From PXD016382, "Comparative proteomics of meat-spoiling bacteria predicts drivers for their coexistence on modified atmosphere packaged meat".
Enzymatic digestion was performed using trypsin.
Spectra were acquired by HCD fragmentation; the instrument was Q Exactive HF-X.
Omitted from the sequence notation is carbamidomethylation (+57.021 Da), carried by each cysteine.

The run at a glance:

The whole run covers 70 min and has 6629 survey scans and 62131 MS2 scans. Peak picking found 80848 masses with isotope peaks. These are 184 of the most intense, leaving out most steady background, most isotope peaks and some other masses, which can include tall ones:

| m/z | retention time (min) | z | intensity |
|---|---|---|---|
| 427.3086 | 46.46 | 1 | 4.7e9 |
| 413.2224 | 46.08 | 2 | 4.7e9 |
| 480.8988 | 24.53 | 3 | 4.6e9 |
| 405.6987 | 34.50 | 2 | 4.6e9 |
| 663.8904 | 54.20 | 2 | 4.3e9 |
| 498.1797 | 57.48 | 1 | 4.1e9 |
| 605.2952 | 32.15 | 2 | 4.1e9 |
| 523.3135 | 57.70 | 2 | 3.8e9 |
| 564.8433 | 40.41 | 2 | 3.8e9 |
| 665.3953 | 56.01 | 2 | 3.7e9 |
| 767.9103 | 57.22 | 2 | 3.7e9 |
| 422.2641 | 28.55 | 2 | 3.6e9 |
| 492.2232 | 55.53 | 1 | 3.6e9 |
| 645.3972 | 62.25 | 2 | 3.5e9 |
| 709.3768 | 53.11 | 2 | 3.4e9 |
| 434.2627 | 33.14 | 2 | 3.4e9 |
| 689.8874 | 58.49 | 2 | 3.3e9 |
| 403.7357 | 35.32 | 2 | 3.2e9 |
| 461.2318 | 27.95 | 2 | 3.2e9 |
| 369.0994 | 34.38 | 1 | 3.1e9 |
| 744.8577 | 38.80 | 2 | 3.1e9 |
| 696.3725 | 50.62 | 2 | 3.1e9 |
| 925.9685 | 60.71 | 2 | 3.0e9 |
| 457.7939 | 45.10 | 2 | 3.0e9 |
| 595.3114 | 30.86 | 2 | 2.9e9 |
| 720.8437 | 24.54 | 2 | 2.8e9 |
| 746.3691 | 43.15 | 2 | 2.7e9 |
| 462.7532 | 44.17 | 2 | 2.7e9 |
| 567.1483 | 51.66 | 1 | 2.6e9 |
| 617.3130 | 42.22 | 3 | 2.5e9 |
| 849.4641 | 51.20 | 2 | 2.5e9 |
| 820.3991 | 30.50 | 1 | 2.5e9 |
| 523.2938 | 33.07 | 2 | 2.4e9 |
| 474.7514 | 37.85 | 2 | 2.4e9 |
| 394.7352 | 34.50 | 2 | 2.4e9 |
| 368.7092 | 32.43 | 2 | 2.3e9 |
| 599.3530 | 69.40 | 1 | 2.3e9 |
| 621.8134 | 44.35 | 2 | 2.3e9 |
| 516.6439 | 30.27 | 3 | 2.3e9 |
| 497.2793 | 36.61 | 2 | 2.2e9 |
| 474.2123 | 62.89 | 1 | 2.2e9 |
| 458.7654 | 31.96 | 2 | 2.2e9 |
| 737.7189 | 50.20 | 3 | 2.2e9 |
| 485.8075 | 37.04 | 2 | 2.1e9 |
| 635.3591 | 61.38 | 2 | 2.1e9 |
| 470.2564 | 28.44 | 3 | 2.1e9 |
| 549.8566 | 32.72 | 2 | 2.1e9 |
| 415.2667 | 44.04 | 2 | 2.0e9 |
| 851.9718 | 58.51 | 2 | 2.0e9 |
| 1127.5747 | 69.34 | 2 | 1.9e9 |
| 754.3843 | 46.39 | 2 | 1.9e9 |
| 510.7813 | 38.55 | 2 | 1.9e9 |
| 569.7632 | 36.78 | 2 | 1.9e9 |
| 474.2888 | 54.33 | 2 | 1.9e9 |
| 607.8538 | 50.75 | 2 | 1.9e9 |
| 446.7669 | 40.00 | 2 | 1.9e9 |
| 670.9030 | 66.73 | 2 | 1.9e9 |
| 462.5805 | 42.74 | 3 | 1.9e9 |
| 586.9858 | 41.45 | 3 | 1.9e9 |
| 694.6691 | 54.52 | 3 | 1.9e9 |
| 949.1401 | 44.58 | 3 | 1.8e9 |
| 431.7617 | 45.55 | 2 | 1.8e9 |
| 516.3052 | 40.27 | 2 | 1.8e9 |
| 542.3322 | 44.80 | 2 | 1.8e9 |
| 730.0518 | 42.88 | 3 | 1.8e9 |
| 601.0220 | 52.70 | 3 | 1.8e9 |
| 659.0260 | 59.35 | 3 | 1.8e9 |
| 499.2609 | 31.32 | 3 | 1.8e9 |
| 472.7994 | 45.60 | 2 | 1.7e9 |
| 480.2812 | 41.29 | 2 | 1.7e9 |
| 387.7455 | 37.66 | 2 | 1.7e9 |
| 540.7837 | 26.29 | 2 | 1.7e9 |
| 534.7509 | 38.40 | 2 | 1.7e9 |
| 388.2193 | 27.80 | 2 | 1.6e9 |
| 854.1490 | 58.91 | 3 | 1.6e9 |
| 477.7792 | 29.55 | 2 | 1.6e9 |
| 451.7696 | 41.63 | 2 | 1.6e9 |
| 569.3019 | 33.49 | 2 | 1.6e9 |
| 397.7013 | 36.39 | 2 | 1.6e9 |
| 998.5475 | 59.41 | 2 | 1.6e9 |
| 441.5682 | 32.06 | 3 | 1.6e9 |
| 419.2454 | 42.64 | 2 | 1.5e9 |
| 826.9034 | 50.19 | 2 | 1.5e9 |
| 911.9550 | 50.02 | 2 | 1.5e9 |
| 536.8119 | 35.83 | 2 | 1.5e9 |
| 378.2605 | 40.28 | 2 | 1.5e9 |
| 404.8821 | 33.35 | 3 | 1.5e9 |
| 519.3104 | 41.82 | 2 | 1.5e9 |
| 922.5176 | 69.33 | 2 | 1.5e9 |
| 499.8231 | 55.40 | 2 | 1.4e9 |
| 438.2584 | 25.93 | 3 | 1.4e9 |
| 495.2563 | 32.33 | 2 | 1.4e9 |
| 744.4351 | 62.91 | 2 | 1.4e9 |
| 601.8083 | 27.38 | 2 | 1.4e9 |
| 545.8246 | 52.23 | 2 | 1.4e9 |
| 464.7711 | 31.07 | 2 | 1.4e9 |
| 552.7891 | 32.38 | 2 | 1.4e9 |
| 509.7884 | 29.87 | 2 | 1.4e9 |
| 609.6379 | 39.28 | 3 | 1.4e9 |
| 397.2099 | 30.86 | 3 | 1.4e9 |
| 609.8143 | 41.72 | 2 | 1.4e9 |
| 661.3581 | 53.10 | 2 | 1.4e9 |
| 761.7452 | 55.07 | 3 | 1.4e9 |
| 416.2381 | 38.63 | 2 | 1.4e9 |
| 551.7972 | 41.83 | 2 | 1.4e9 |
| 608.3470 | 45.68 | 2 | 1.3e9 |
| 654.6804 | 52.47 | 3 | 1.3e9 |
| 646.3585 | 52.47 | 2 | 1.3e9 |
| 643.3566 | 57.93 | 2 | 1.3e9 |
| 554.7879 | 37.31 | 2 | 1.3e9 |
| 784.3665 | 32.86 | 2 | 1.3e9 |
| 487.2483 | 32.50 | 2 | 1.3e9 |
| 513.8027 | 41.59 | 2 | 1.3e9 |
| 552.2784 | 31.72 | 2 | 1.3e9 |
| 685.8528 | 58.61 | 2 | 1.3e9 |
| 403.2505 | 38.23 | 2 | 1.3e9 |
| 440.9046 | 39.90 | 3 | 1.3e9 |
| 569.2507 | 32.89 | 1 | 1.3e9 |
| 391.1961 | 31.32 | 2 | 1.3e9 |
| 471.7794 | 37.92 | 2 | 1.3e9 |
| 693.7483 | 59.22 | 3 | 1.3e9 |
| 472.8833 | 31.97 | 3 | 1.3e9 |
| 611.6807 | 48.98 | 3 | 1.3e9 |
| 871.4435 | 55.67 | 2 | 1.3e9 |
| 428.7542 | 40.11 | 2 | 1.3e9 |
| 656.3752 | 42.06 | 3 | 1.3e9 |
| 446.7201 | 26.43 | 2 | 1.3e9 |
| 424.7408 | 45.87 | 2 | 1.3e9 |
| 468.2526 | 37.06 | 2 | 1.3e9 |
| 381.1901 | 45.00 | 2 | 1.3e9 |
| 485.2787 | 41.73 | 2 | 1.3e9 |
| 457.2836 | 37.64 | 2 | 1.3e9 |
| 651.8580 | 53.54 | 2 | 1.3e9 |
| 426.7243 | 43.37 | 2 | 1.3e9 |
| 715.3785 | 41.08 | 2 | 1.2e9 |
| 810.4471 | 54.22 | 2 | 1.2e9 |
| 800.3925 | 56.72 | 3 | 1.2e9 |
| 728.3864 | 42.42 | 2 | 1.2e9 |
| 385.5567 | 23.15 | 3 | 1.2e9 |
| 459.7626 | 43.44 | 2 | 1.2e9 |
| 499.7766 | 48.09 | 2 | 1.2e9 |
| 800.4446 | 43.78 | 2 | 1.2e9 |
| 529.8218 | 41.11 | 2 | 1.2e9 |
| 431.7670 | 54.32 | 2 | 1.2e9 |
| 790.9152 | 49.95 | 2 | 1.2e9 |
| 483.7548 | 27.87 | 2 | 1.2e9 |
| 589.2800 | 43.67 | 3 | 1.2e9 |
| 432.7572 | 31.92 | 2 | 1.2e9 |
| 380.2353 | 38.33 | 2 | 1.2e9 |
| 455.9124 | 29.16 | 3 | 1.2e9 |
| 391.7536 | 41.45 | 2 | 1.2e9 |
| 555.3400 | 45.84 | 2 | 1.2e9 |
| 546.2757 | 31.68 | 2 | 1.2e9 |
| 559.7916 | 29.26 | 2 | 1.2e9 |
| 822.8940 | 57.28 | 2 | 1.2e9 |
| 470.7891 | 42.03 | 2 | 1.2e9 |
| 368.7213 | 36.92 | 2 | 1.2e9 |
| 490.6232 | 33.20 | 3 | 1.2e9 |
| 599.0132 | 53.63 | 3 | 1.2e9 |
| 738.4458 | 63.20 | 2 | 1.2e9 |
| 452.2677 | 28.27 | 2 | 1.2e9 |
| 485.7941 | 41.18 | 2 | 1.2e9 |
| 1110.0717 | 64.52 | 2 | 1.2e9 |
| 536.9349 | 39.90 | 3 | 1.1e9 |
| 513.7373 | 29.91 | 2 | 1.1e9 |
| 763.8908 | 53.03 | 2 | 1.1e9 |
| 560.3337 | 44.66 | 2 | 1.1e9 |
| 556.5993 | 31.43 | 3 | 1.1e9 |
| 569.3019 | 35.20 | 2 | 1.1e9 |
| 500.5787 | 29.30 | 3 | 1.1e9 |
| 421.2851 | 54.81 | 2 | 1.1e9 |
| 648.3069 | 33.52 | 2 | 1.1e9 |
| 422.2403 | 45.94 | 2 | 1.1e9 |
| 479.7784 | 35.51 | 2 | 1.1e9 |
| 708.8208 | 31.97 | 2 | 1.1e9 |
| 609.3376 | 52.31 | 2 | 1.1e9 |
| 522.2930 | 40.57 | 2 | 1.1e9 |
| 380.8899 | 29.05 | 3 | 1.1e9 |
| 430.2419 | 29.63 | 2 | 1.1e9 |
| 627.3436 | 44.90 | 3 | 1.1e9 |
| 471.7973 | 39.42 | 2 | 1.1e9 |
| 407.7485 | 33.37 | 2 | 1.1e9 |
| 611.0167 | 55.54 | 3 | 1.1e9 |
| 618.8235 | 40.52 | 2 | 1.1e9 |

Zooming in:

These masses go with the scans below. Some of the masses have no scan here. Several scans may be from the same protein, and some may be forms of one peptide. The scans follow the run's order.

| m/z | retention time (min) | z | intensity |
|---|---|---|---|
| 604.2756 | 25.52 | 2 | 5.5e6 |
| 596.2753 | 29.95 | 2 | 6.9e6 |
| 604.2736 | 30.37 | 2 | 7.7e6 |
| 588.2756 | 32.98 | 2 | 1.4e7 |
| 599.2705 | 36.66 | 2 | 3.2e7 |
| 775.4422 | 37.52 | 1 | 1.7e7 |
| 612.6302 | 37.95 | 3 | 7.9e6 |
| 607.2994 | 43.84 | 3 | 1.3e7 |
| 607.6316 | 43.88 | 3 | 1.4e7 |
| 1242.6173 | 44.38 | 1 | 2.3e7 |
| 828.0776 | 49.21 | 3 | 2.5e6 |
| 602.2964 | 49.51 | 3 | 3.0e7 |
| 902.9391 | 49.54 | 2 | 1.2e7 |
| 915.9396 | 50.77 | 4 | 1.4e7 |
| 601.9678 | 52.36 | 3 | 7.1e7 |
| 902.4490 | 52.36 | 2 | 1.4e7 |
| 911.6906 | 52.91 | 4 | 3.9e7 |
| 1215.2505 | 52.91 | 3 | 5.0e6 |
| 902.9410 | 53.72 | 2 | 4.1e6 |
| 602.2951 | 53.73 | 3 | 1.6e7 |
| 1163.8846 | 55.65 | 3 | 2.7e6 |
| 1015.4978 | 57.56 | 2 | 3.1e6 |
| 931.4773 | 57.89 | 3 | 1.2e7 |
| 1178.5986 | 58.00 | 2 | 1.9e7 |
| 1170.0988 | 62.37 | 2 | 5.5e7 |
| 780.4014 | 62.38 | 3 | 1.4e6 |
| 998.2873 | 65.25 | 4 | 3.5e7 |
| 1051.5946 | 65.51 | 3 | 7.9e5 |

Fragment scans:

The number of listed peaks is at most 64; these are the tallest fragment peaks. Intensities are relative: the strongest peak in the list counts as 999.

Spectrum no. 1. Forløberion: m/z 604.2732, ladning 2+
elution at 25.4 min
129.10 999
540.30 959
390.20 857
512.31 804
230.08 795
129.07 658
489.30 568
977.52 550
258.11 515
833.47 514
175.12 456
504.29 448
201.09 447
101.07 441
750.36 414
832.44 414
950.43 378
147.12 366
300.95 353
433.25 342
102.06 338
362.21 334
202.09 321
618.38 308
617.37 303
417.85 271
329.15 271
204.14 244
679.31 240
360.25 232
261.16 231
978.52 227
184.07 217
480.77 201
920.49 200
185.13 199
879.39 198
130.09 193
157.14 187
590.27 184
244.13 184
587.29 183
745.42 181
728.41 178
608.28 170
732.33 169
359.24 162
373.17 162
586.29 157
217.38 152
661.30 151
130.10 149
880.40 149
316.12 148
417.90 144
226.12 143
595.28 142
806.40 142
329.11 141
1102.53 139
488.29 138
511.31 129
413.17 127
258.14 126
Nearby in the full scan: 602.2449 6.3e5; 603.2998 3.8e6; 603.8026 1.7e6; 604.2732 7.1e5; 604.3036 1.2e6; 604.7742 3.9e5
Interpreted peaks:
- y1, 147.12
- y3, 390.20
- y4, 608.28
- y5, 679.31
- y6, 750.36
- y7, 879.39
- y8, 950.43
- b2, 129.07
- b3, 258.11
- b4, 329.15
- y1-H2O, 129.10
- y1-NH3, 130.09
- y2-H2O, 258.14
- y3-NH3, 373.17
- y4-H2O, 590.27
- y5-H2O, 661.30
- y6-H2O, 732.33
- a2, 101.07
- immonium E, 102.06
Match: GAEAEAAW(diox)NEK
Chance of being right: 90%

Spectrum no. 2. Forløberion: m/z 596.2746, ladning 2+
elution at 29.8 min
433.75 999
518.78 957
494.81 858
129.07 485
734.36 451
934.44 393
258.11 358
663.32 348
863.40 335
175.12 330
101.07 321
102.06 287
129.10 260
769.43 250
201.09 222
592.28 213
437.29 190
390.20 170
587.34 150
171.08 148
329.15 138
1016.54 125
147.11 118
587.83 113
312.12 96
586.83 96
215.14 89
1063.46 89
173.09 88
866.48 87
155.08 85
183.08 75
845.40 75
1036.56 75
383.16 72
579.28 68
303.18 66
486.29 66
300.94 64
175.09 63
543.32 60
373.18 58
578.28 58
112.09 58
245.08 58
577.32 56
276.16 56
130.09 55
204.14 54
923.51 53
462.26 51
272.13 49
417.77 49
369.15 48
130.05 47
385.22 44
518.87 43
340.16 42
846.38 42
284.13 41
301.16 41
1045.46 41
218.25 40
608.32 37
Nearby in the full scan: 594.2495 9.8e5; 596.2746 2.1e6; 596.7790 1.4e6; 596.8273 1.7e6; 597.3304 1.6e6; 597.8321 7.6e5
Against scan 1, the neutral mass is about 16.00 Da lighter. Shared peaks include that scan's b2, b3, b4, y1 and y3. Moved by the same mass: that scan's y4 to 592.28, y5 to 663.32, y6 to 734.36, y7 to 863.40, y8 to 934.44.
Interpreted peaks:
- y1, 147.11
- y2, 276.16
- y3, 390.20
- y4, 592.28
- y5, 663.32
- y6, 734.36
- y7, 863.40
- y8, 934.44
- b2, 129.07
- b3, 258.11
- b4, 329.15
- y1-H2O, 129.10
- y1-NH3, 130.09
- y3-NH3, 373.18
- y7-H2O, 845.40
- a2, 101.07
- a4, 301.16
- int(AEA), 272.13
- immonium E, 102.06
Match: GAEAEAAW(ox)NEK
Chance of being right: 90%

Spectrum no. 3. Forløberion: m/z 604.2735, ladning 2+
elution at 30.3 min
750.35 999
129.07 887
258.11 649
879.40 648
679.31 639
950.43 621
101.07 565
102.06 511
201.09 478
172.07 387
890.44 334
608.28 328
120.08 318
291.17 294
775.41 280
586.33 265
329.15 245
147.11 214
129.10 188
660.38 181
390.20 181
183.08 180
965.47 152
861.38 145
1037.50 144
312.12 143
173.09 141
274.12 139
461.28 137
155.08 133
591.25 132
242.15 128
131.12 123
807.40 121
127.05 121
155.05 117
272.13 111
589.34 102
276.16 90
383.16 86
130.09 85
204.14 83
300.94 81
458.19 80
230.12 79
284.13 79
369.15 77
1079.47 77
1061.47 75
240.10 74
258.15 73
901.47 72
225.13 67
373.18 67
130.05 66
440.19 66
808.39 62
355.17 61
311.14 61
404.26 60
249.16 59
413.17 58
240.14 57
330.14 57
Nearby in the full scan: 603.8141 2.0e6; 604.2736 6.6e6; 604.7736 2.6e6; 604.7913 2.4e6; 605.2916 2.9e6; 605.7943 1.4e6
Same precursor as scan 1, but 5 min later. Shared peaks include scan 1's b4, y1, y3, y4, y5, y6, y7 and y8.
Interpreted peaks:
- y1, 147.11
- y2, 276.16
- y3, 390.20
- y4, 608.28
- y5, 679.31
- y6, 750.35
- y7, 879.40
- y8, 950.43
- y9, 1079.47
- b2, 129.07
- b3, 258.11
- b4, 329.15
- b5, 458.19
- y1-H2O, 129.10
- y1-NH3, 130.09
- y2-H2O, 258.15
- y3-NH3, 373.18
- y4-NH3, 591.25
- y7-H2O, 861.38
- y9-H2O, 1061.47
- b3-H2O, 240.10
- b4-H2O, 311.14
- b5-H2O, 440.19
- a2, 101.07
- a3, 230.12
- int(AE-CO), 173.09
- int(AE-H2O), 183.08
- int(AE), 201.09
- int(AEA), 272.13
- int(EAE-H2O), 312.12
- int(EAE), 330.14
- immonium E, 102.06
Match: GAEAEAAW(diox)NEK
Chance of being right: 90%

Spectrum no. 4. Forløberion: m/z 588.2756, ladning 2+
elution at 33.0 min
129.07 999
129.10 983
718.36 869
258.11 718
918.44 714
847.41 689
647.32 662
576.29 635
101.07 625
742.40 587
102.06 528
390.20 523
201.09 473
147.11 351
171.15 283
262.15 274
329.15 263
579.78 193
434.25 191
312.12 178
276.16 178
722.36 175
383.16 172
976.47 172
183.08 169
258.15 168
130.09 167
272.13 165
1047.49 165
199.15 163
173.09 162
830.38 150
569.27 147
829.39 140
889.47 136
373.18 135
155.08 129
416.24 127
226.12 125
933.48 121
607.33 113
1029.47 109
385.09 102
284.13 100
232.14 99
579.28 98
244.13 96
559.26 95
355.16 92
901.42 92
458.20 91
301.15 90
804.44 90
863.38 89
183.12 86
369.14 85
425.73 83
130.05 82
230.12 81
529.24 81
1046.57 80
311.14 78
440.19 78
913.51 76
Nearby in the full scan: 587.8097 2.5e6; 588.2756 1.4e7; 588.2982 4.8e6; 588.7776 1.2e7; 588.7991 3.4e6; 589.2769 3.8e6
Relative to scan 2, this peptide measures about 16.00 Da lighter. Shared peaks include that scan's b2, b3, b4, y1, y2 and y3. Shifted by that mass: that scan's y4 to 576.29, y5 to 647.32, y6 to 718.36, y7 to 847.41, y8 to 918.44.
Interpreted peaks:
- y1, 147.11
- y2, 276.16
- y3, 390.20
- y4, 576.29
- y5, 647.32
- y6, 718.36
- y7, 847.41
- y8, 918.44
- y9, 1047.49
- b2, 129.07
- b3, 258.11
- b4, 329.15
- b5, 458.20
- b6, 529.24
- y1-H2O, 129.10
- y1-NH3, 130.09
- y2-H2O, 258.15
- y3-NH3, 373.18
- y4-NH3, 559.26
- y7-H2O, 829.39
- y7-NH3, 830.38
- y8-NH3, 901.42
- b4-H2O, 311.14
- b5-H2O, 440.19
- a2, 101.07
- a3, 230.12
- a4, 301.15
- parent-H2O 2+, 579.28
- int(AE-CO), 173.09
- int(AE-H2O), 183.08
- int(AE), 201.09
- int(AEA), 272.13
- immonium E, 102.06
Match: GAEAEAAWNEK
Chance of being right: 99%

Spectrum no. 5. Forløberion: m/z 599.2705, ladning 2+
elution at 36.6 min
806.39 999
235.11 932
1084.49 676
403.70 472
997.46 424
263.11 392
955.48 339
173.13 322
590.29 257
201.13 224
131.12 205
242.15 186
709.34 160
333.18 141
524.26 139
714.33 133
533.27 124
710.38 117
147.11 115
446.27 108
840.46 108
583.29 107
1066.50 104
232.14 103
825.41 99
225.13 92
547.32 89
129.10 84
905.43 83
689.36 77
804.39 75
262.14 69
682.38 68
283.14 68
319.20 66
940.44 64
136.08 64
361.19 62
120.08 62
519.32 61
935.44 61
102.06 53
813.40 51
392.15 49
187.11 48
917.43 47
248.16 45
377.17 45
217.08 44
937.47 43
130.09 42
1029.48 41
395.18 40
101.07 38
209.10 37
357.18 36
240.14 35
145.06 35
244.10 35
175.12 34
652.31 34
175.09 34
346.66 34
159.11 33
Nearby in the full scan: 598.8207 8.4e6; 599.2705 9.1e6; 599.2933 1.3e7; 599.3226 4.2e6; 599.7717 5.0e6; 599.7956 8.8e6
Interpreted peaks:
- y1, 175.12
- y2, 232.14
- y3, 361.19
- y4, 524.26
- y5, 652.31
- y6, 709.34
- y7, 806.39
- y7 2+, 403.70
- y8, 935.44
- b2, 263.11
- b3, 392.15
- y6-NH3 2+, 346.66
- y7-NH3 2+, 395.18
- y8-H2O, 917.43
- a2, 235.11
- int(PGQ), 283.14
- immonium Q, 101.07
- immonium E, 102.06
- immonium F, 120.08
- immonium Y, 136.08
Match: DFEPGQYEGR
Chance of being right: 99%
Likely interfering peptide: ISGDDYTLGEK (2+), giving y1 147.11, b2 201.13, y3 333.18, y4 446.27, y6 710.38, y7 825.41, y8 940.44, y9 997.46, y10 1084.49

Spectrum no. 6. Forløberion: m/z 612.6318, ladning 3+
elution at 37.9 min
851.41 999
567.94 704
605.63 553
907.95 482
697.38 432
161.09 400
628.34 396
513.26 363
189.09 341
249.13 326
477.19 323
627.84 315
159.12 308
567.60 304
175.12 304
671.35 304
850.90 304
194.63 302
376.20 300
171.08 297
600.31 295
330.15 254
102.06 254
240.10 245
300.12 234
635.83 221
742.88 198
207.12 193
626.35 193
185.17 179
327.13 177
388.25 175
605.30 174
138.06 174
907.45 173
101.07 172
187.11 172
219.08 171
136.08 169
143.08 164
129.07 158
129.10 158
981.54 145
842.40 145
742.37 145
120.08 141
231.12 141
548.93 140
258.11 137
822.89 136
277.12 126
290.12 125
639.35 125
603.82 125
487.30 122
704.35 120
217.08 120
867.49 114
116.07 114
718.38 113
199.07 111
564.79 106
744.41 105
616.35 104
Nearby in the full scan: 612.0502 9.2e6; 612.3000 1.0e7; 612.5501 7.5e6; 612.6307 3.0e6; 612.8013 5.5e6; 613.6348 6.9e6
Interpreted peaks:
- y1, 175.12
- y4, 376.20
- y5, 513.26
- y6, 626.35
- y7, 697.38
- y9, 867.49
- y10, 981.54
- y11 2+, 564.79
- y12 2+, 600.31
- y13 2+, 635.83
- y14 2+, 671.35
- b2, 277.12
- y13-CH4SO 2+, 603.82
- y14-CH4SO 2+, 639.35
- b3-H2O, 330.15
- b4-H2O, 477.19
- a1, 102.06
- a2, 249.13
- int(AM(ox)A), 290.12
- immonium F, 120.08
Match: EFAM(ox)AAAM(ox)NGIALHGGSR
Chance of being right: 99%

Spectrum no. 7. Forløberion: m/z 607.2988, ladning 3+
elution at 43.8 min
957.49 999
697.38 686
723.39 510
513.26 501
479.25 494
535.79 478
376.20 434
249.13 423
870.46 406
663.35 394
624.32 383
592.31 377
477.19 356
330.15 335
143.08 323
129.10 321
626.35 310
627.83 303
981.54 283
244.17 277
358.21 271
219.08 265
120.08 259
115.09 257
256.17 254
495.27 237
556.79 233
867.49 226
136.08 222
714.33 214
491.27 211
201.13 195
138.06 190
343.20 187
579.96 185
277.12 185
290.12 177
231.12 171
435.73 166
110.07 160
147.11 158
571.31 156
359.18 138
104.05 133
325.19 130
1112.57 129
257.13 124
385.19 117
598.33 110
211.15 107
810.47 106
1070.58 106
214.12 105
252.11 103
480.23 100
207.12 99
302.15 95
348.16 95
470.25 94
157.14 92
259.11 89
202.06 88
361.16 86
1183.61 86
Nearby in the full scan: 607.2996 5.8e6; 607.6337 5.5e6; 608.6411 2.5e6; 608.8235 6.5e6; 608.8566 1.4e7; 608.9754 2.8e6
Relative to scan 6, the neutral mass is about 16.00 Da lighter. Shared peaks include that scan's b2, y4, y5, y6, y7, y9 and y10. Moved by the same mass, divided by the ion's charge: that scan's y11 2+ to 556.79, y12 2+ to 592.31, y13 2+ to 627.83, y14 2+ to 663.35.
Interpreted peaks:
- y4, 376.20
- y5, 513.26
- y5 2+, 257.13
- y6, 626.35
- y7, 697.38
- y8, 810.47
- y9, 867.49
- y10, 981.54
- y10 2+, 491.27
- y11, 1112.57
- y11 2+, 556.79
- y12, 1183.61
- y12 2+, 592.31
- y13 2+, 627.83
- y14 2+, 663.35
- b2, 277.12
- b3, 348.16
- y3-NH3, 302.15
- b2-H2O, 259.11
- b3-H2O, 330.15
- b4-H2O, 477.19
- b14-NH3 2+, 714.33
- a2, 249.13
- int(AA-CO), 115.09
- int(AA), 143.08
- int(AAA), 214.12
- int(AM(ox)), 219.08
- int(HGG), 252.11
- int(AM(ox)A), 290.12
- int(AM(ox)AA), 361.16
- immonium M, 104.05
- immonium H, 110.07
- immonium F, 120.08
Match: EFAM(ox)AAAMNGIALHGGSR
Chance of being right: 99%

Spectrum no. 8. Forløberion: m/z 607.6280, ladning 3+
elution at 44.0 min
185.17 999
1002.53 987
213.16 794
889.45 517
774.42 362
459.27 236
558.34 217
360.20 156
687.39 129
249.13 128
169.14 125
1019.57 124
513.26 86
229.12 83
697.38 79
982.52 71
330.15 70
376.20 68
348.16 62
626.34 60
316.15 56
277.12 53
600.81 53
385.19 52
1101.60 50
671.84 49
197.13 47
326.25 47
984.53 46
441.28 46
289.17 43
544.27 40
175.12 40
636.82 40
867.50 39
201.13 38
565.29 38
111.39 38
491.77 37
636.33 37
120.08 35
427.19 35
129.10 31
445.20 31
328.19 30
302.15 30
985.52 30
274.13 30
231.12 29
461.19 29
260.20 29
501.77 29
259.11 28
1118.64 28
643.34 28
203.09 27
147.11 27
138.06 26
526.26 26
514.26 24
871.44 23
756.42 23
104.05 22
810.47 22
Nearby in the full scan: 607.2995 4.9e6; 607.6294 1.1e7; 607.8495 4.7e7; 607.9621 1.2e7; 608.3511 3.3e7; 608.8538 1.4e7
Compared with scan 7, the neutral mass is about 0.99 Da heavier. Shared peaks include scan 7's b2, b3, y4, y5, y6, y7, y8 and y9. Shifted by that mass, divided by the ion's charge: scan 7's y10 to 982.52, y10 2+ to 491.77.
Interpreted peaks:
- y1, 175.12
- y4, 376.20
- y5, 513.26
- y6, 626.34
- y7, 697.38
- y8, 810.47
- y9, 867.50
- y10, 982.52
- y10 2+, 491.77
- y11 2+, 565.29
- y12 2+, 600.81
- y13 2+, 636.33
- y14 2+, 671.84
- b2, 277.12
- b3, 348.16
- y3-NH3, 302.15
- b2-H2O, 259.11
- b3-H2O, 330.15
- b4-H2O, 461.19
- a2, 249.13
- immonium M, 104.05
- immonium F, 120.08
- y13 2+ isotope, 636.82
Match: EFAMAAAM(ox)N(deam)GIALHGGSR
Chance of being right: 90%

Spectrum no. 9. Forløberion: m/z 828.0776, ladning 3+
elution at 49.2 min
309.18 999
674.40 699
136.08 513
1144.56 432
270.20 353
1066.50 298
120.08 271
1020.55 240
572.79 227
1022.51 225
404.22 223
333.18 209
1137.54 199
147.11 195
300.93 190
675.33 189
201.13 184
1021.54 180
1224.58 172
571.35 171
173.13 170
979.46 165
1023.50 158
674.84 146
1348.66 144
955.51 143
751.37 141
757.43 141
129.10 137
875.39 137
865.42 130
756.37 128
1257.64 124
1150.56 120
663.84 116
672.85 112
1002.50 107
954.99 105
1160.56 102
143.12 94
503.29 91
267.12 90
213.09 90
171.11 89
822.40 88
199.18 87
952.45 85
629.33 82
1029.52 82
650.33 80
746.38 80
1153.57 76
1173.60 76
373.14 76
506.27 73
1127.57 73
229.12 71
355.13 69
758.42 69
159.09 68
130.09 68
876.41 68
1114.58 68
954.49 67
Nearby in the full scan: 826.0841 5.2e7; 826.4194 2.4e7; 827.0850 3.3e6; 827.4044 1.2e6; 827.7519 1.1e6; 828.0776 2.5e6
Interpreted peaks:
- y1, 147.11
- y3, 333.18
- y4, 404.22
- y5, 503.29
- y6, 650.33
- y7, 751.37
- y8, 865.42
- y9, 979.46
- y10, 1066.50
- y11, 1137.54
- y12, 1224.58
- b2, 270.20
- b5, 571.35
- b6, 757.43
- b10, 1029.52
- b11, 1144.56
- b11 2+, 572.79
- b12, 1257.64
- b12 2+, 629.33
- b13 2+, 672.85
- y1-H2O, 129.10
- y1-NH3, 130.09
- y10-CH4SO, 1002.50
- y12-CH4SO, 1160.56
- b10-H2O 2+, 506.27
- b13-H2O 2+, 663.84
- immonium F, 120.08
- immonium W, 159.09
Match: RLPGFWGGSADLSASNNTM(ox)VAGEK with an M+1 precursor
Chance of being right: 99%

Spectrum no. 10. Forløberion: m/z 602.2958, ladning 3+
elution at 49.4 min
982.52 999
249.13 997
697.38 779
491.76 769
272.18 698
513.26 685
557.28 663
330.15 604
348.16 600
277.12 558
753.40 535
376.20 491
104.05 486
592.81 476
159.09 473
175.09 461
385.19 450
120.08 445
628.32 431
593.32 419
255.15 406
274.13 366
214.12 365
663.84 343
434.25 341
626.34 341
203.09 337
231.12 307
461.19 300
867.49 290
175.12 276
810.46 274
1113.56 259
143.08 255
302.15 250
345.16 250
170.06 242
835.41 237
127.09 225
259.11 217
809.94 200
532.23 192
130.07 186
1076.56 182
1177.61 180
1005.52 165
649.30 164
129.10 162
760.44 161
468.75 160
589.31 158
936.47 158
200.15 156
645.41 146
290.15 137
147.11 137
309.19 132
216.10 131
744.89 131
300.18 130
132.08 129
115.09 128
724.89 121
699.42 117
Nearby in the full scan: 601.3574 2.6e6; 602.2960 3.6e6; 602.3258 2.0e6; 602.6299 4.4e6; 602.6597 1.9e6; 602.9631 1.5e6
Compared with scan 8, this peptide measures about 16.00 Da lighter. Shared peaks include that scan's y1, y4, y5, y6, y7, y9, y10 and y10 2+. Shifted by that mass, divided by the ion's charge: scan 8's y11 2+ to 557.28, y12 2+ to 592.81, y13 2+ to 628.32, y14 2+ to 663.84.
Interpreted peaks:
- y1, 175.12
- y4, 376.20
- y5, 513.26
- y6, 626.34
- y7, 697.38
- y9, 867.49
- y9 2+, 434.25
- y10, 982.52
- y10 2+, 491.76
- y11, 1113.56
- y11 2+, 557.28
- y12 2+, 592.81
- y13 2+, 628.32
- y14 2+, 663.84
- b2, 277.12
- b3, 348.16
- y3-NH3, 302.15
- b2-H2O, 259.11
- b3-H2O, 330.15
- b4-H2O, 461.19
- b5-H2O, 532.23
- a2, 249.13
- int(AA-CO), 115.09
- int(AA), 143.08
- int(AM-CO), 175.09
- int(AM), 203.09
- int(AAA), 214.12
- int(AMA), 274.13
- int(AMAA), 345.16
- immonium M, 104.05
- immonium F, 120.08
Match: EFAMAAAMN(deam)GIALHGGSR
Chance of being right: 99%

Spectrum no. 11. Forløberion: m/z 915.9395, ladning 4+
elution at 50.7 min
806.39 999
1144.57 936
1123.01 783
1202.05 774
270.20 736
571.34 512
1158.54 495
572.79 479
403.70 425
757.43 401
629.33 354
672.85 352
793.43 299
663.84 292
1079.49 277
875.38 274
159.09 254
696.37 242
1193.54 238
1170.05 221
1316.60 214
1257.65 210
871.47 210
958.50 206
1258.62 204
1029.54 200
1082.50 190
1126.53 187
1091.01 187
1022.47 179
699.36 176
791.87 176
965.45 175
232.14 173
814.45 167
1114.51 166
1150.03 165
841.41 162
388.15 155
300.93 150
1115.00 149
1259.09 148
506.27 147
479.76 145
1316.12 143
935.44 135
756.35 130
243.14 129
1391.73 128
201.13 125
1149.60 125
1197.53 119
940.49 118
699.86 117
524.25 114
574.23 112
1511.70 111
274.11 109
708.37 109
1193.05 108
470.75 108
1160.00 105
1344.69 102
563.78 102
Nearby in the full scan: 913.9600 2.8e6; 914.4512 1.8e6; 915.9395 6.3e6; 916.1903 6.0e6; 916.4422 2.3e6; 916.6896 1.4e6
Interpreted peaks:
- y2, 232.14
- y4, 524.25
- y7, 806.39
- y7 2+, 403.70
- y8, 935.44
- y9, 1082.50
- y10, 1197.53
- y13, 1511.70
- y13 2+, 756.35
- y14 2+, 791.87
- y15 2+, 841.41
- y17 2+, 965.45
- y18 2+, 1022.47
- y19 2+, 1079.49
- y20 2+, 1123.01
- y21 2+, 1158.54
- y22 2+, 1202.05
- y24 2+, 1316.12
- b2, 270.20
- b5, 571.34
- b6, 757.43
- b7, 814.45
- b8, 871.47
- b9, 958.50
- b9 2+, 479.76
- b10, 1029.54
- b11, 1144.57
- b11 2+, 572.79
- b12, 1257.65
- b12 2+, 629.33
- b13, 1344.69
- b13 2+, 672.85
- b14 2+, 708.37
- y20-CH4SO 2+, 1091.01
- y21-CH4SO 2+, 1126.53
- y22-CH4SO 2+, 1170.05
- y22-H2O 2+, 1193.05
- y22-NH3 2+, 1193.54
- b9-H2O, 940.49
- b9-H2O 2+, 470.75
- b10-H2O 2+, 506.27
- b11-H2O 2+, 563.78
- b13-H2O 2+, 663.84
- b14-H2O 2+, 699.36
- b14-NH3 2+, 699.86
- int(LS), 201.13
- int(SAD), 274.11
- immonium W, 159.09
Match: RLPGFWGGSADLSASNNTM(ox)VAGEKDFEPGQYEGR with an M+1 precursor
Chance of being right: 99%

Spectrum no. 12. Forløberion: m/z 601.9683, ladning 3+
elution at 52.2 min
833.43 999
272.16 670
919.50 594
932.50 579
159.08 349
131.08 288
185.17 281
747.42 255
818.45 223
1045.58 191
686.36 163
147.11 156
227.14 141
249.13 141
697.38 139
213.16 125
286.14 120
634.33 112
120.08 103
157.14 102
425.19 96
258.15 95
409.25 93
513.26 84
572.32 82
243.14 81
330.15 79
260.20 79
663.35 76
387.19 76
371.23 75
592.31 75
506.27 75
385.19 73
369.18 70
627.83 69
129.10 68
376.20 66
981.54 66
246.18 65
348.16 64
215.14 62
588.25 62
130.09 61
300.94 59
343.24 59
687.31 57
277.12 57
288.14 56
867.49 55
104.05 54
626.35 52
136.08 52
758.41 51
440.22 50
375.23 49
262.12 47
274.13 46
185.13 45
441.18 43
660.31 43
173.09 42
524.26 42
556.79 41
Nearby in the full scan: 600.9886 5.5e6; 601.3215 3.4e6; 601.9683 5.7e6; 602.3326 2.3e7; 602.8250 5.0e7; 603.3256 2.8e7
Compared with scan 10, the neutral mass is about 0.98 Da lighter. The peaks in common include scan 10's b2, b3, y4, y5, y6, y7 and y9. Shifted by that mass, divided by the ion's charge: scan 10's y10 to 981.54, y11 2+ to 556.79, y12 2+ to 592.31, y13 2+ to 627.83, y14 2+ to 663.35.
Interpreted peaks:
- y4, 376.20
- y5, 513.26
- y6, 626.35
- y7, 697.38
- y9, 867.49
- y10, 981.54
- y11 2+, 556.79
- y12 2+, 592.31
- y13 2+, 627.83
- y14 2+, 663.35
- b2, 277.12
- b3, 348.16
- b3-H2O, 330.15
- a2, 249.13
- immonium M, 104.05
- immonium F, 120.08
Match: EFAMAAAMNGIALHGGSR
Chance of being right: 90%
Likely interfering peptide: DGITALQMDIK (2+), giving y1 147.11, y2 260.20, b3 286.14, y3 375.23, b4 387.19, y4 506.27, y5 634.33, y6 747.42, y7 818.45, y8 919.50

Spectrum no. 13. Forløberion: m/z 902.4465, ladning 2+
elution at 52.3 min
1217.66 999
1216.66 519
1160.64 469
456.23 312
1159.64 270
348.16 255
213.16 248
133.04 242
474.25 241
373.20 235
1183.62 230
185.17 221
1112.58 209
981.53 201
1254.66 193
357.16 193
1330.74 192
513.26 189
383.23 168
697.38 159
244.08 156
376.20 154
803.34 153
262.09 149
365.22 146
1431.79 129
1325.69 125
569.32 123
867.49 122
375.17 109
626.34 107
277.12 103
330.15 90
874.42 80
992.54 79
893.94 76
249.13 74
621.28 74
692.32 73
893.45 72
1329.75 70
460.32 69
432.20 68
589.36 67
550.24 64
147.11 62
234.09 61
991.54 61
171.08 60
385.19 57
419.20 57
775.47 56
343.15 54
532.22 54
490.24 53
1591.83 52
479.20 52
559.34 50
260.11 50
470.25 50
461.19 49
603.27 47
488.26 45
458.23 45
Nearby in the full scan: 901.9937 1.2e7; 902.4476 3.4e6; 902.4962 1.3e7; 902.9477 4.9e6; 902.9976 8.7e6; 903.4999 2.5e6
Same neutral mass as scan 12, in a different charge state and at about the same time. Shared peaks include scan 12's b2, b3, y4, y5, y6, y7, y9 and y10.
Interpreted peaks:
- y4, 376.20
- y5, 513.26
- y6, 626.34
- y7, 697.38
- y9, 867.49
- y10, 981.53
- y11, 1112.58
- y12, 1183.62
- y13, 1254.66
- y14, 1325.69
- b2, 277.12
- b3, 348.16
- b4, 479.20
- b5, 550.24
- b6, 621.28
- b7, 692.32
- b3-H2O, 330.15
- b4-H2O, 461.19
- b6-H2O, 603.27
- a2, 249.13
- parent-NH3 2+, 893.94
Match: EFAMAAAMNGIALHGGSR
Chance of being right: 99%
Likely interfering peptide: IVCTIGPASESVETLVK (2+), giving y1 147.11, b2 213.16, b3 373.20, y4 460.32, b4 474.25, y5 589.36, y7 775.47, y9 991.54, y11 1159.64, y12 1216.66, y13 1329.75

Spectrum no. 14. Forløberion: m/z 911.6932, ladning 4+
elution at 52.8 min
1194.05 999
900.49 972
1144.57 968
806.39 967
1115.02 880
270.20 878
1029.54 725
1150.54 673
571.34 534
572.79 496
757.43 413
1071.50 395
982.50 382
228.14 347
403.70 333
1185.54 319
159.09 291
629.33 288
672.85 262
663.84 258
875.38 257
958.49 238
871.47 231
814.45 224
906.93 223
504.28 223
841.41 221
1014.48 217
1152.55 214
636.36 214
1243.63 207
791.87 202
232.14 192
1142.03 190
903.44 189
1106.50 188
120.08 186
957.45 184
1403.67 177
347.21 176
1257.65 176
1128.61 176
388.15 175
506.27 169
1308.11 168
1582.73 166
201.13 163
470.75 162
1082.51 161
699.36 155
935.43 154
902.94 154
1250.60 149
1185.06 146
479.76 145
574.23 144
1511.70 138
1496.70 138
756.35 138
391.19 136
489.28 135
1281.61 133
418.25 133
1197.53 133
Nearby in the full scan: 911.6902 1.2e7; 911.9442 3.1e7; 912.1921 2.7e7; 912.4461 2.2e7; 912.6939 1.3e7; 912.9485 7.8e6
Relative to scan 5, the neutral mass is about 2446.22 Da heavier. The peaks in common include scan 5's y2, y7, y7 2+ and y8.
Interpreted peaks:
- y2, 232.14
- y7, 806.39
- y7 2+, 403.70
- y8, 935.43
- y9, 1082.51
- y10, 1197.53
- y13, 1511.70
- y13 2+, 756.35
- y14, 1582.73
- y14 2+, 791.87
- y15 2+, 841.41
- y16 2+, 906.93
- y17 2+, 957.45
- y18 2+, 1014.48
- y19 2+, 1071.50
- y20 2+, 1115.02
- y21 2+, 1150.54
- y22 2+, 1194.05
- y23 2+, 1250.60
- y24 2+, 1308.11
- b2, 270.20
- b5, 571.34
- b6, 757.43
- b7, 814.45
- b8, 871.47
- b9 2+, 479.76
- b10, 1029.54
- b11, 1144.57
- b11 2+, 572.79
- b12, 1257.65
- b12 2+, 629.33
- b13 2+, 672.85
- y20-NH3 2+, 1106.50
- y21-NH3 2+, 1142.03
- y22-NH3 2+, 1185.54
- b9-H2O 2+, 470.75
- b10-H2O 2+, 506.27
- b13-H2O 2+, 663.84
- b14-H2O 2+, 699.36
- int(LS), 201.13
- immonium F, 120.08
- immonium W, 159.09
Match: RLPGFWGGSADLSASNNTMVAGEKDFEPGQYEGR
Chance of being right: 99%
Likely interfering peptide: INVNTECQEVFAAATR (2+), giving b2 228.14, y3 347.21, y4 418.25, y5 489.28, y6 636.36, y11 1281.61, y13 1496.70

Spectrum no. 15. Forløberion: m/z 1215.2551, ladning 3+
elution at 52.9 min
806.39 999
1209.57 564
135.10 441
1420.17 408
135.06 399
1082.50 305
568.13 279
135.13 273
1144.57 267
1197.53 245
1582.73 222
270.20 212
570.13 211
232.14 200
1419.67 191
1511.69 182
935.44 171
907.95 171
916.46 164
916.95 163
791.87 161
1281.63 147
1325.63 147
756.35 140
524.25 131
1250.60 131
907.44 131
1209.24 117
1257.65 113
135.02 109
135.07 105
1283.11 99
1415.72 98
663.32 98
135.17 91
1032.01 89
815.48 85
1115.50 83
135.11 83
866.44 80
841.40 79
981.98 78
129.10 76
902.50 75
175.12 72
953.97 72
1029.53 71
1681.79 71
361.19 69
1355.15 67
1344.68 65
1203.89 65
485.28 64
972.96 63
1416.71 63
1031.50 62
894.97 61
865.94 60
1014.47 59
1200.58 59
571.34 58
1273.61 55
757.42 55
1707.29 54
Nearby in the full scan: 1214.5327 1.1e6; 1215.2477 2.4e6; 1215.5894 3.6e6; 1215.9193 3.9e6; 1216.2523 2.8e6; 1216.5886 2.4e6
The same neutral mass as scan 14, at another charge and at about the same time. Recurring here: scan 14's y10, y13, y13 2+, y14, y14 2+, y15 2+, y18 2+ and y23 2+.
Interpreted peaks:
- y1, 175.12
- y2, 232.14
- y3, 361.19
- y4, 524.25
- y7, 806.39
- y8, 935.44
- y9, 1082.50
- y10, 1197.53
- y11, 1325.63
- y11 2+, 663.32
- y13, 1511.69
- y13 2+, 756.35
- y14, 1582.73
- y14 2+, 791.87
- y15, 1681.79
- y15 2+, 841.40
- y18 2+, 1014.47
- y23 2+, 1250.60
- b2, 270.20
- b5, 571.34
- b6, 757.42
- b10, 1029.53
- b11, 1144.57
- b12, 1257.65
- b13, 1344.68
- b14, 1415.72
- b17 2+, 865.94
- b18 2+, 916.46
- b19 2+, 981.98
- b20 2+, 1031.50
- b25 2+, 1281.63
- b26 2+, 1355.15
- b27 2+, 1419.67
- b18-H2O 2+, 907.44
- b18-NH3 2+, 907.95
- b19-H2O 2+, 972.96
- parent-H2O 3+, 1209.24
- parent-NH3 3+, 1209.57
- b17 2+ isotope, 866.44
- b20 2+ isotope, 1032.01
- b27 2+ isotope, 1420.17
Match: RLPGFWGGSADLSASNNTMVAGEKDFEPGQYEGR
Chance of being right: 99%

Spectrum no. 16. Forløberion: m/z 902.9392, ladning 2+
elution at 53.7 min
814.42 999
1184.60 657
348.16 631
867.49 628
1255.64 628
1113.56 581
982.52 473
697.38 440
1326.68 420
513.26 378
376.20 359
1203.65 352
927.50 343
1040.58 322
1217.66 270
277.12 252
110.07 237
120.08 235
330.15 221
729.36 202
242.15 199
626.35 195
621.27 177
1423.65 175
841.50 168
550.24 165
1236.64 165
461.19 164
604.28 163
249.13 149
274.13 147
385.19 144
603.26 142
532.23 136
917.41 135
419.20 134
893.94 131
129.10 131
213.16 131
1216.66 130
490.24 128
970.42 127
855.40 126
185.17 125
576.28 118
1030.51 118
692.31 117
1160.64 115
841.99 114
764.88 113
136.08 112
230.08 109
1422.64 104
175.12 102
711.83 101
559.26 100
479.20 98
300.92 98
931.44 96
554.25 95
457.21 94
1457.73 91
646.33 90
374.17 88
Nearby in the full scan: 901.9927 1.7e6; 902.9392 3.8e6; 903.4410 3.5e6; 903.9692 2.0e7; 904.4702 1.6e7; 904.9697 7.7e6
Same neutral mass as scan 10, in a different charge state, but 4 min later. Shared peaks include that scan's y1, y4, y5, y6, y7, y9, y10 and y11.
Interpreted peaks:
- y1, 175.12
- y4, 376.20
- y5, 513.26
- y6, 626.35
- y7, 697.38
- y9, 867.49
- y10, 982.52
- y11, 1113.56
- y12, 1184.60
- y13, 1255.64
- y14, 1326.68
- y15, 1457.73
- y15 2+, 729.36
- y16 2+, 764.88
- b2, 277.12
- b3, 348.16
- b4, 479.20
- b5, 550.24
- b6, 621.27
- b7, 692.31
- b3-H2O, 330.15
- b4-H2O, 461.19
- b5-H2O, 532.23
- b6-H2O, 603.26
- a2, 249.13
- parent-H2O 2+, 893.94
- int(GIA), 242.15
- int(AMA), 274.13
- immonium H, 110.07
- immonium F, 120.08
Match: EFAMAAAMN(deam)GIALHGGSR
Chance of being right: 99%

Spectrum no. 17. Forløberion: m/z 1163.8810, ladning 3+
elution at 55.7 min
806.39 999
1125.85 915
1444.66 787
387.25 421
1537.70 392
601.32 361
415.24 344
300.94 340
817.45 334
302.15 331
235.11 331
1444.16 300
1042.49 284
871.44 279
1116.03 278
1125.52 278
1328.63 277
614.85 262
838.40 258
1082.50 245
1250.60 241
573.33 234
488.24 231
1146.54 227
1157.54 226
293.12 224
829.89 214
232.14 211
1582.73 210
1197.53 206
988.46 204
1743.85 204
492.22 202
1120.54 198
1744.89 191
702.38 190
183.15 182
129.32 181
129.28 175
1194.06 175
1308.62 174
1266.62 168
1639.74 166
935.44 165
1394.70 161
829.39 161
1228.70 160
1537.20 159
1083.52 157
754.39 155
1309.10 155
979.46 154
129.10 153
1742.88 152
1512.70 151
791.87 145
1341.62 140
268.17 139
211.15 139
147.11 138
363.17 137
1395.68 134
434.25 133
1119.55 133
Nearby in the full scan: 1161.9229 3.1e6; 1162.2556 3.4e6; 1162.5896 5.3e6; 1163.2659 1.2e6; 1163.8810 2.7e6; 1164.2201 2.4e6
Interpreted peaks:
- y2, 232.14
- y7, 806.39
- y8, 935.44
- y9, 1082.50
- y10, 1197.53
- y14, 1582.73
- y14 2+, 791.87
- y22 2+, 1194.06
- y23 2+, 1250.60
- y28 2+, 1444.16
- y29 2+, 1537.20
- y32 3+, 1125.52
- b2, 211.15
- b3, 268.17
- b4, 415.24
- b5, 601.32
- b10, 988.46
- b26 2+, 1341.62
- y11-NH3, 1308.62
- b14-H2O, 1328.63
- a2, 183.15
- a4, 387.25
- a5, 573.33
- parent-NH3 3+, 1157.54
- int(PGF), 302.15
- int(PGFW), 488.24
- y32 3+ isotope, 1125.85
- y28 2+ isotope, 1444.66
- y29 2+ isotope, 1537.70
Match: LPGFWGGSADLSASNNTMVAGEKDFEPGQYEGR with an M+2 precursor
Chance of being right: 40%
Lower-ranked matches: LPGFWGGSADLSASNN(deam)TMVAGEKDFEPGQYEGR with an M+1 precursor, 25%; LPGFWGGSADLSASN(deam)NTMVAGEKDFEPGQYEGR with an M+1 precursor, 25%

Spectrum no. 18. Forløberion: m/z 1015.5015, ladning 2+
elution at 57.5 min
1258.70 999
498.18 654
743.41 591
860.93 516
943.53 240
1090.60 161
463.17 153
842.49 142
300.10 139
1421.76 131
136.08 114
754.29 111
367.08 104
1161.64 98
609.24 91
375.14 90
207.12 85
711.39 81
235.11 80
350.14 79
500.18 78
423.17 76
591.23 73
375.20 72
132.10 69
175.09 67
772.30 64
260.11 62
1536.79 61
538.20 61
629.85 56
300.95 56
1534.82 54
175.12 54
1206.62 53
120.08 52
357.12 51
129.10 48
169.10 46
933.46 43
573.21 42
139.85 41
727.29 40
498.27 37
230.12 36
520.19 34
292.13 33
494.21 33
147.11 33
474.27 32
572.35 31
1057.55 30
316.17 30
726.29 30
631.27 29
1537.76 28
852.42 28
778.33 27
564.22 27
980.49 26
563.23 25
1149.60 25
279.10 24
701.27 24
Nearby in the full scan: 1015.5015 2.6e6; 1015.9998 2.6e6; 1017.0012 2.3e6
Interpreted peaks:
- y1, 175.12
- y3, 375.20
- y4, 474.27
- y7, 743.41
- y8, 842.49
- y9, 943.53
- y10, 1090.60
- y11, 1161.64
- y12, 1258.70
- y12 2+, 629.85
- y13, 1421.76
- y13 2+, 711.39
- y14, 1536.79
- b2, 235.11
- b3, 292.13
- b4, 494.21
- b5, 609.24
- b6, 772.30
- y15-H2O 2+, 860.93
- b5-H2O, 591.23
- b6-H2O, 754.29
- a2, 207.12
- int(PA), 169.10
- int(GW(ox)), 260.11
- int(DY), 279.10
- int(PAF), 316.17
- int(GW(ox)D), 375.14
- int(YGW(ox)), 423.17
- int(YGW(ox)D), 538.20
- immonium F, 120.08
- immonium Y, 136.08
Match: AYGW(ox)DYPAFTVPTAVAER
Chance of being right: 90%

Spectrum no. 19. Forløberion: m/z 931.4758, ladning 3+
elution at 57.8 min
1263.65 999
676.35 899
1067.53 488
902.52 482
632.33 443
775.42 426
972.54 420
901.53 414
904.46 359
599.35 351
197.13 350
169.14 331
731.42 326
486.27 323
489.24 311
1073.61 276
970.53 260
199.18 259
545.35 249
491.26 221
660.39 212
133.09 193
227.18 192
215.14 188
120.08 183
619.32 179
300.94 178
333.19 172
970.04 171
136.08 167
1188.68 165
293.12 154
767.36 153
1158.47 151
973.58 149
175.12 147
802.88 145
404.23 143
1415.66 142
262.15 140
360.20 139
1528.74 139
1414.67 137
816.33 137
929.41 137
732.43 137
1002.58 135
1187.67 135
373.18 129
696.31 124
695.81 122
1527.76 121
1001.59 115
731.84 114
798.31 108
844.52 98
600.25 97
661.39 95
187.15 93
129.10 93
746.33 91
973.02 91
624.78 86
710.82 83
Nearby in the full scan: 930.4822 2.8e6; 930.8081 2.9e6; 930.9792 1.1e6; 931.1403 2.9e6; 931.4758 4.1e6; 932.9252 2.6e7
Interpreted peaks:
- y1, 175.12
- y2, 262.15
- y3, 333.19
- y4, 404.23
- y5, 491.26
- y6, 619.32
- y7, 676.35
- y8, 775.42
- y9, 904.46
- y10, 1067.53
- y12, 1263.65
- y12 2+, 632.33
- b2, 227.18
- b5, 486.27
- b6, 599.35
- b13, 1414.67
- b14, 1527.76
- a2, 199.18
- int(PV-CO), 169.14
- int(PV), 197.13
- int(YE), 293.12
- int(PVY), 360.20
- int(ISGD), 373.18
- int(PVYE), 489.24
- int(PSDWN), 600.25
- immonium Y, 136.08
Match: IISGDLPSDWNSELPVYEVGQSAASR with an M+2 precursor
Chance of being right: 98%

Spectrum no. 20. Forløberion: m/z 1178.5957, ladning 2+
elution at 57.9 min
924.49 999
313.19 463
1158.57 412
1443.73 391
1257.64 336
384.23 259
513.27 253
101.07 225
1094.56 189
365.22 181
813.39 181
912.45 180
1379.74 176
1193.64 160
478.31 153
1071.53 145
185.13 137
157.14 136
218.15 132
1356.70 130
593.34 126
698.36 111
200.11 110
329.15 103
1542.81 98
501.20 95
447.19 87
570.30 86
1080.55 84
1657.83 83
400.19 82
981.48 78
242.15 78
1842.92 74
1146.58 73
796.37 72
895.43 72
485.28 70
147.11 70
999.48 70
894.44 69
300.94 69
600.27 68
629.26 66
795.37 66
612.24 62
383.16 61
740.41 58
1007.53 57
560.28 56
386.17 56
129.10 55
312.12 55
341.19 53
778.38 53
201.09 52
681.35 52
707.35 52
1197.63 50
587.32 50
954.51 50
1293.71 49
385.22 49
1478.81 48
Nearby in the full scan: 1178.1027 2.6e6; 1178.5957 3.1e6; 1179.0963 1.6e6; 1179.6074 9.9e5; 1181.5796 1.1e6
Interpreted peaks:
- y1, 147.11
- y2, 218.15
- y3, 365.22
- y4, 478.31
- y5, 593.34
- y6, 740.41
- y8, 924.49
- y9, 1071.53
- y10, 1158.57
- y11, 1257.64
- y12, 1356.70
- y13, 1443.73
- y14, 1542.81
- y15, 1657.83
- y17, 1842.92
- b2, 185.13
- b3, 313.19
- b4, 384.23
- b5, 513.27
- b6, 570.30
- b7, 698.36
- b8, 813.39
- b9, 912.45
- b10, 999.48
- b12, 1197.63
- y1-H2O, 129.10
- y9-CH4SO, 1007.53
- y10-CH4SO, 1094.56
- y11-CH4SO, 1193.64
- y13-CH4SO, 1379.74
- y14-CH4SO, 1478.81
- b8-H2O, 795.37
- b9-H2O, 894.44
- b9-NH3, 895.43
- b10-H2O, 981.48
- b11-H2O, 1080.55
- a2, 157.14
- a5, 485.28
- int(QA), 200.11
- int(AE), 201.09
- int(LQ), 242.15
- int(QAE), 329.15
- int(QAEG), 386.17
- int(GQDV), 400.19
- int(PSFD), 447.19
- int(PSFDL), 560.28
- int(PSFDLF), 707.35
- immonium Q, 101.07
- b8-H2O isotope, 796.37
Match: ALQAEGQDVSVVSM(ox)PSFDLFAK with an M+1 precursor
Chance of being right: 99%

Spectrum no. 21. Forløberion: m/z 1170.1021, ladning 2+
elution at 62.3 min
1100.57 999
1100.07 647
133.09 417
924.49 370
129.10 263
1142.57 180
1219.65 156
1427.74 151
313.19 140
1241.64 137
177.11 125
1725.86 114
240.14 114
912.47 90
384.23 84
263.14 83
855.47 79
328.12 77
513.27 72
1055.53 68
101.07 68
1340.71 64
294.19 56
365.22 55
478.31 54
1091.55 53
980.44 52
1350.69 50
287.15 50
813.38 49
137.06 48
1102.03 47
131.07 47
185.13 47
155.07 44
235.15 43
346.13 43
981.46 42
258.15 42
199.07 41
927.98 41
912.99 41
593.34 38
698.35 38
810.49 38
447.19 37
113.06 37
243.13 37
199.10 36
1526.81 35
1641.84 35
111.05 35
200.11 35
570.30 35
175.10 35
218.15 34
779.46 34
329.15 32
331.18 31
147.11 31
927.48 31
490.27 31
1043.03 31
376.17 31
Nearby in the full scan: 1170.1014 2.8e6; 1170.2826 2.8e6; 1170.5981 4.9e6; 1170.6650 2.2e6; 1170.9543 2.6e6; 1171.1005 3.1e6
Interpreted peaks:
- y1, 147.11
- y2, 218.15
- y3, 365.22
- y4, 478.31
- y5, 593.34
- y8, 924.49
- y9, 1055.53
- y10, 1142.57
- y11, 1241.64
- y12, 1340.71
- y13, 1427.74
- y14, 1526.81
- y15, 1641.84
- b2, 185.13
- b3, 313.19
- b4, 384.23
- b5, 513.27
- b6, 570.30
- b7, 698.35
- b8, 813.38
- y1-H2O, 129.10
- int(PSFD), 447.19
- immonium Q, 101.07
Match: ALQAEGQDVSVVSMPSFDLFAK
Chance of being right: 99%

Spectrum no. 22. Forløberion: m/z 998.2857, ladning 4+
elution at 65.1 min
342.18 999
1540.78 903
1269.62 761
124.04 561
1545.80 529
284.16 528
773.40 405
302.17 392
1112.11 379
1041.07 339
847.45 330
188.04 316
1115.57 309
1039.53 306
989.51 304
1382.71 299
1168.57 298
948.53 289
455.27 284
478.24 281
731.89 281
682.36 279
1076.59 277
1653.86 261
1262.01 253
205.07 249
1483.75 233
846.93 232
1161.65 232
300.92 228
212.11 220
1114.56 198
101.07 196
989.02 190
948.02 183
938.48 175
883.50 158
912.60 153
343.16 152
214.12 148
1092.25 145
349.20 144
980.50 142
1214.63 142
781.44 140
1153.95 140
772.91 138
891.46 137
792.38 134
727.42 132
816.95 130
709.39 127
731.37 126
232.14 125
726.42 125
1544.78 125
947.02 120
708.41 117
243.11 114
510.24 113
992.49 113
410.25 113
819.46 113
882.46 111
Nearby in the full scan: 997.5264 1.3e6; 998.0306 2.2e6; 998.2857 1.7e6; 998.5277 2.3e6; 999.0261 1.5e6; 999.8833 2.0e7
Interpreted peaks:
- y8, 912.60
- y13 2+, 727.42
- y15 2+, 819.46
- y16 2+, 883.50
- y17 2+, 948.02
- y18 2+, 1041.07
- y19 2+, 1076.59
- y20 2+, 1112.11
- y21 2+, 1161.65
- y32 3+, 1153.95
- y35 3+, 1262.01
- b2, 205.07
- immonium Q, 101.07
- y17 2+ isotope, 948.53
Match: GM(ox)PNLSVIRPADGNEVVAAWEQAITSTDHPTILVLTR with an M+2 precursor
Chance of being right: 75%
Lower-ranked matches: GM(ox)PNLSVIRPADGN(deam)EVVAAWEQAITSTDHPTILVLTR with an M+1 precursor, 10%; GM(ox)PN(deam)LSVIRPADGNEVVAAWEQAITSTDHPTILVLTR with an M+1 precursor, 5%

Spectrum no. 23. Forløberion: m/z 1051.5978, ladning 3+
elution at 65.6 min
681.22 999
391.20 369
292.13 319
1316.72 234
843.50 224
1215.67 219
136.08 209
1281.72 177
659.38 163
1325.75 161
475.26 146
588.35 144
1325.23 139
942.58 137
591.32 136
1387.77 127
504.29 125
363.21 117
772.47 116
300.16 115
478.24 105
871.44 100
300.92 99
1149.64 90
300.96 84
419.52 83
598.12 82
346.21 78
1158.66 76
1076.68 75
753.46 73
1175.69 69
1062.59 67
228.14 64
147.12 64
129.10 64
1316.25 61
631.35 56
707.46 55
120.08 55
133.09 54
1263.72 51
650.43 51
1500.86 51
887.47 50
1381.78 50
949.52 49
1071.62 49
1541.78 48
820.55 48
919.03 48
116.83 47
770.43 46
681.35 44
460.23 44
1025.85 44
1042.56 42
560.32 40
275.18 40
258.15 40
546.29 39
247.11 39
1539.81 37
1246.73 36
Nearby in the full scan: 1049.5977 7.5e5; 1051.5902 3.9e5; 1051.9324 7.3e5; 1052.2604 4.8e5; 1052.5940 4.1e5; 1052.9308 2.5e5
Interpreted peaks:
- y1, 147.12
- y2, 275.18
- y3, 346.21
- y4, 475.26
- y5, 588.35
- y6, 659.38
- y7, 772.47
- y8, 843.50
- y9, 942.58
- y10, 1071.62
- y11, 1158.66
- y12, 1215.67
- y13, 1316.72
- y14, 1387.77
- y15, 1500.86
- y26 2+, 1281.72
- y27 2+, 1325.23
- y28 2+, 1381.78
- b3, 292.13
- b4, 391.20
- b5, 504.29
- b6, 591.32
- b9, 887.47
- b16, 1539.81
- b16 2+, 770.43
- b19 2+, 919.03
- y1-H2O, 129.10
- y2-NH3, 258.15
- y27-H2O 2+, 1316.25
- a4, 363.21
- int(EVA), 300.16
- immonium Y, 136.08
Match: GAYVISPQAGEKPAGILIATGSEVALAIEAQK
Chance of being right: 99%

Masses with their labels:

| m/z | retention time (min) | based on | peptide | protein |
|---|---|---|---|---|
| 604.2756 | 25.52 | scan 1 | GAEAEAAW(diox)NEK | tkt |
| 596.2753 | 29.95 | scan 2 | GAEAEAAW(ox)NEK | tkt |
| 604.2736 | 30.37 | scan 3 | GAEAEAAW(diox)NEK | tkt |
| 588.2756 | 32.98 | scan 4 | GAEAEAAWNEK | tkt |
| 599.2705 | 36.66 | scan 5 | DFEPGQYEGR | tkt |
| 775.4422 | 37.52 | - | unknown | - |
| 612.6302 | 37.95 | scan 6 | EFAM(ox)AAAM(ox)NGIALHGGSR | tkt |
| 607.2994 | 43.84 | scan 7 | EFAM(ox)AAAMNGIALHGGSR | tkt |
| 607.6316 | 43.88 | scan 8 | EFAMAAAM(ox)N(deam)GIALHGGSR | tkt |
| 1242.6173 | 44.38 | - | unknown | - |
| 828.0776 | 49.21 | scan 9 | RLPGFWGGSADLSASNNTM(ox)VAGEK with an M+1 precursor | tkt |
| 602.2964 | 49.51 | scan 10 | EFAMAAAMN(deam)GIALHGGSR | tkt |
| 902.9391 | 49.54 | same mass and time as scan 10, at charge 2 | EFAMAAAMN(deam)GIALHGGSR | tkt |
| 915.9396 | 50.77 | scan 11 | RLPGFWGGSADLSASNNTM(ox)VAGEKDFEPGQYEGR with an M+1 precursor | tkt |
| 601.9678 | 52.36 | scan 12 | EFAMAAAMNGIALHGGSR | tkt |
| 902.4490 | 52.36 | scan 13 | EFAMAAAMNGIALHGGSR | tkt |
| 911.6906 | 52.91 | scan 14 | RLPGFWGGSADLSASNNTMVAGEKDFEPGQYEGR | tkt |
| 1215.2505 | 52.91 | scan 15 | RLPGFWGGSADLSASNNTMVAGEKDFEPGQYEGR | tkt |
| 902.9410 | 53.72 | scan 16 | EFAMAAAMN(deam)GIALHGGSR | tkt |
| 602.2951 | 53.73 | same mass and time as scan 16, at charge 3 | EFAMAAAMN(deam)GIALHGGSR | tkt |
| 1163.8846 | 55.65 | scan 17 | LPGFWGGSADLSASNNTMVAGEKDFEPGQYEGR with an M+2 precursor (uncertain) | tkt |
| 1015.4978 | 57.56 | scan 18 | AYGW(ox)DYPAFTVPTAVAER | tkt |
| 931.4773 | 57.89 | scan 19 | IISGDLPSDWNSELPVYEVGQSAASR with an M+2 precursor | tkt |
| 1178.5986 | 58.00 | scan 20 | ALQAEGQDVSVVSM(ox)PSFDLFAK with an M+1 precursor | tkt |
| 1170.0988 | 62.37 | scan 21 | ALQAEGQDVSVVSMPSFDLFAK | tkt |
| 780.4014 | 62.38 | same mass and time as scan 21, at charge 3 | ALQAEGQDVSVVSMPSFDLFAK | tkt |
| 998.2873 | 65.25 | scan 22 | GM(ox)PNLSVIRPADGNEVVAAWEQAITSTDHPTILVLTR with an M+2 precursor (uncertain) | tkt |
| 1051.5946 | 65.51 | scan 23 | GAYVISPQAGEKPAGILIATGSEVALAIEAQK | tkt |

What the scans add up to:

- Scans 1, 2, 3, 4, 5, 6, 7, 8, 9, 10, 11, 12, 13, 14, 15, 16, 17, 18, 19, 20, 21, 22 and 23: 11 peptides of Transketolase (tkt, A0AAW9JZU0). These scans cover residues 277-294, 303-313, 331-356, 369-402, 410-427, 483-519 and 539-592 of its 663 residues.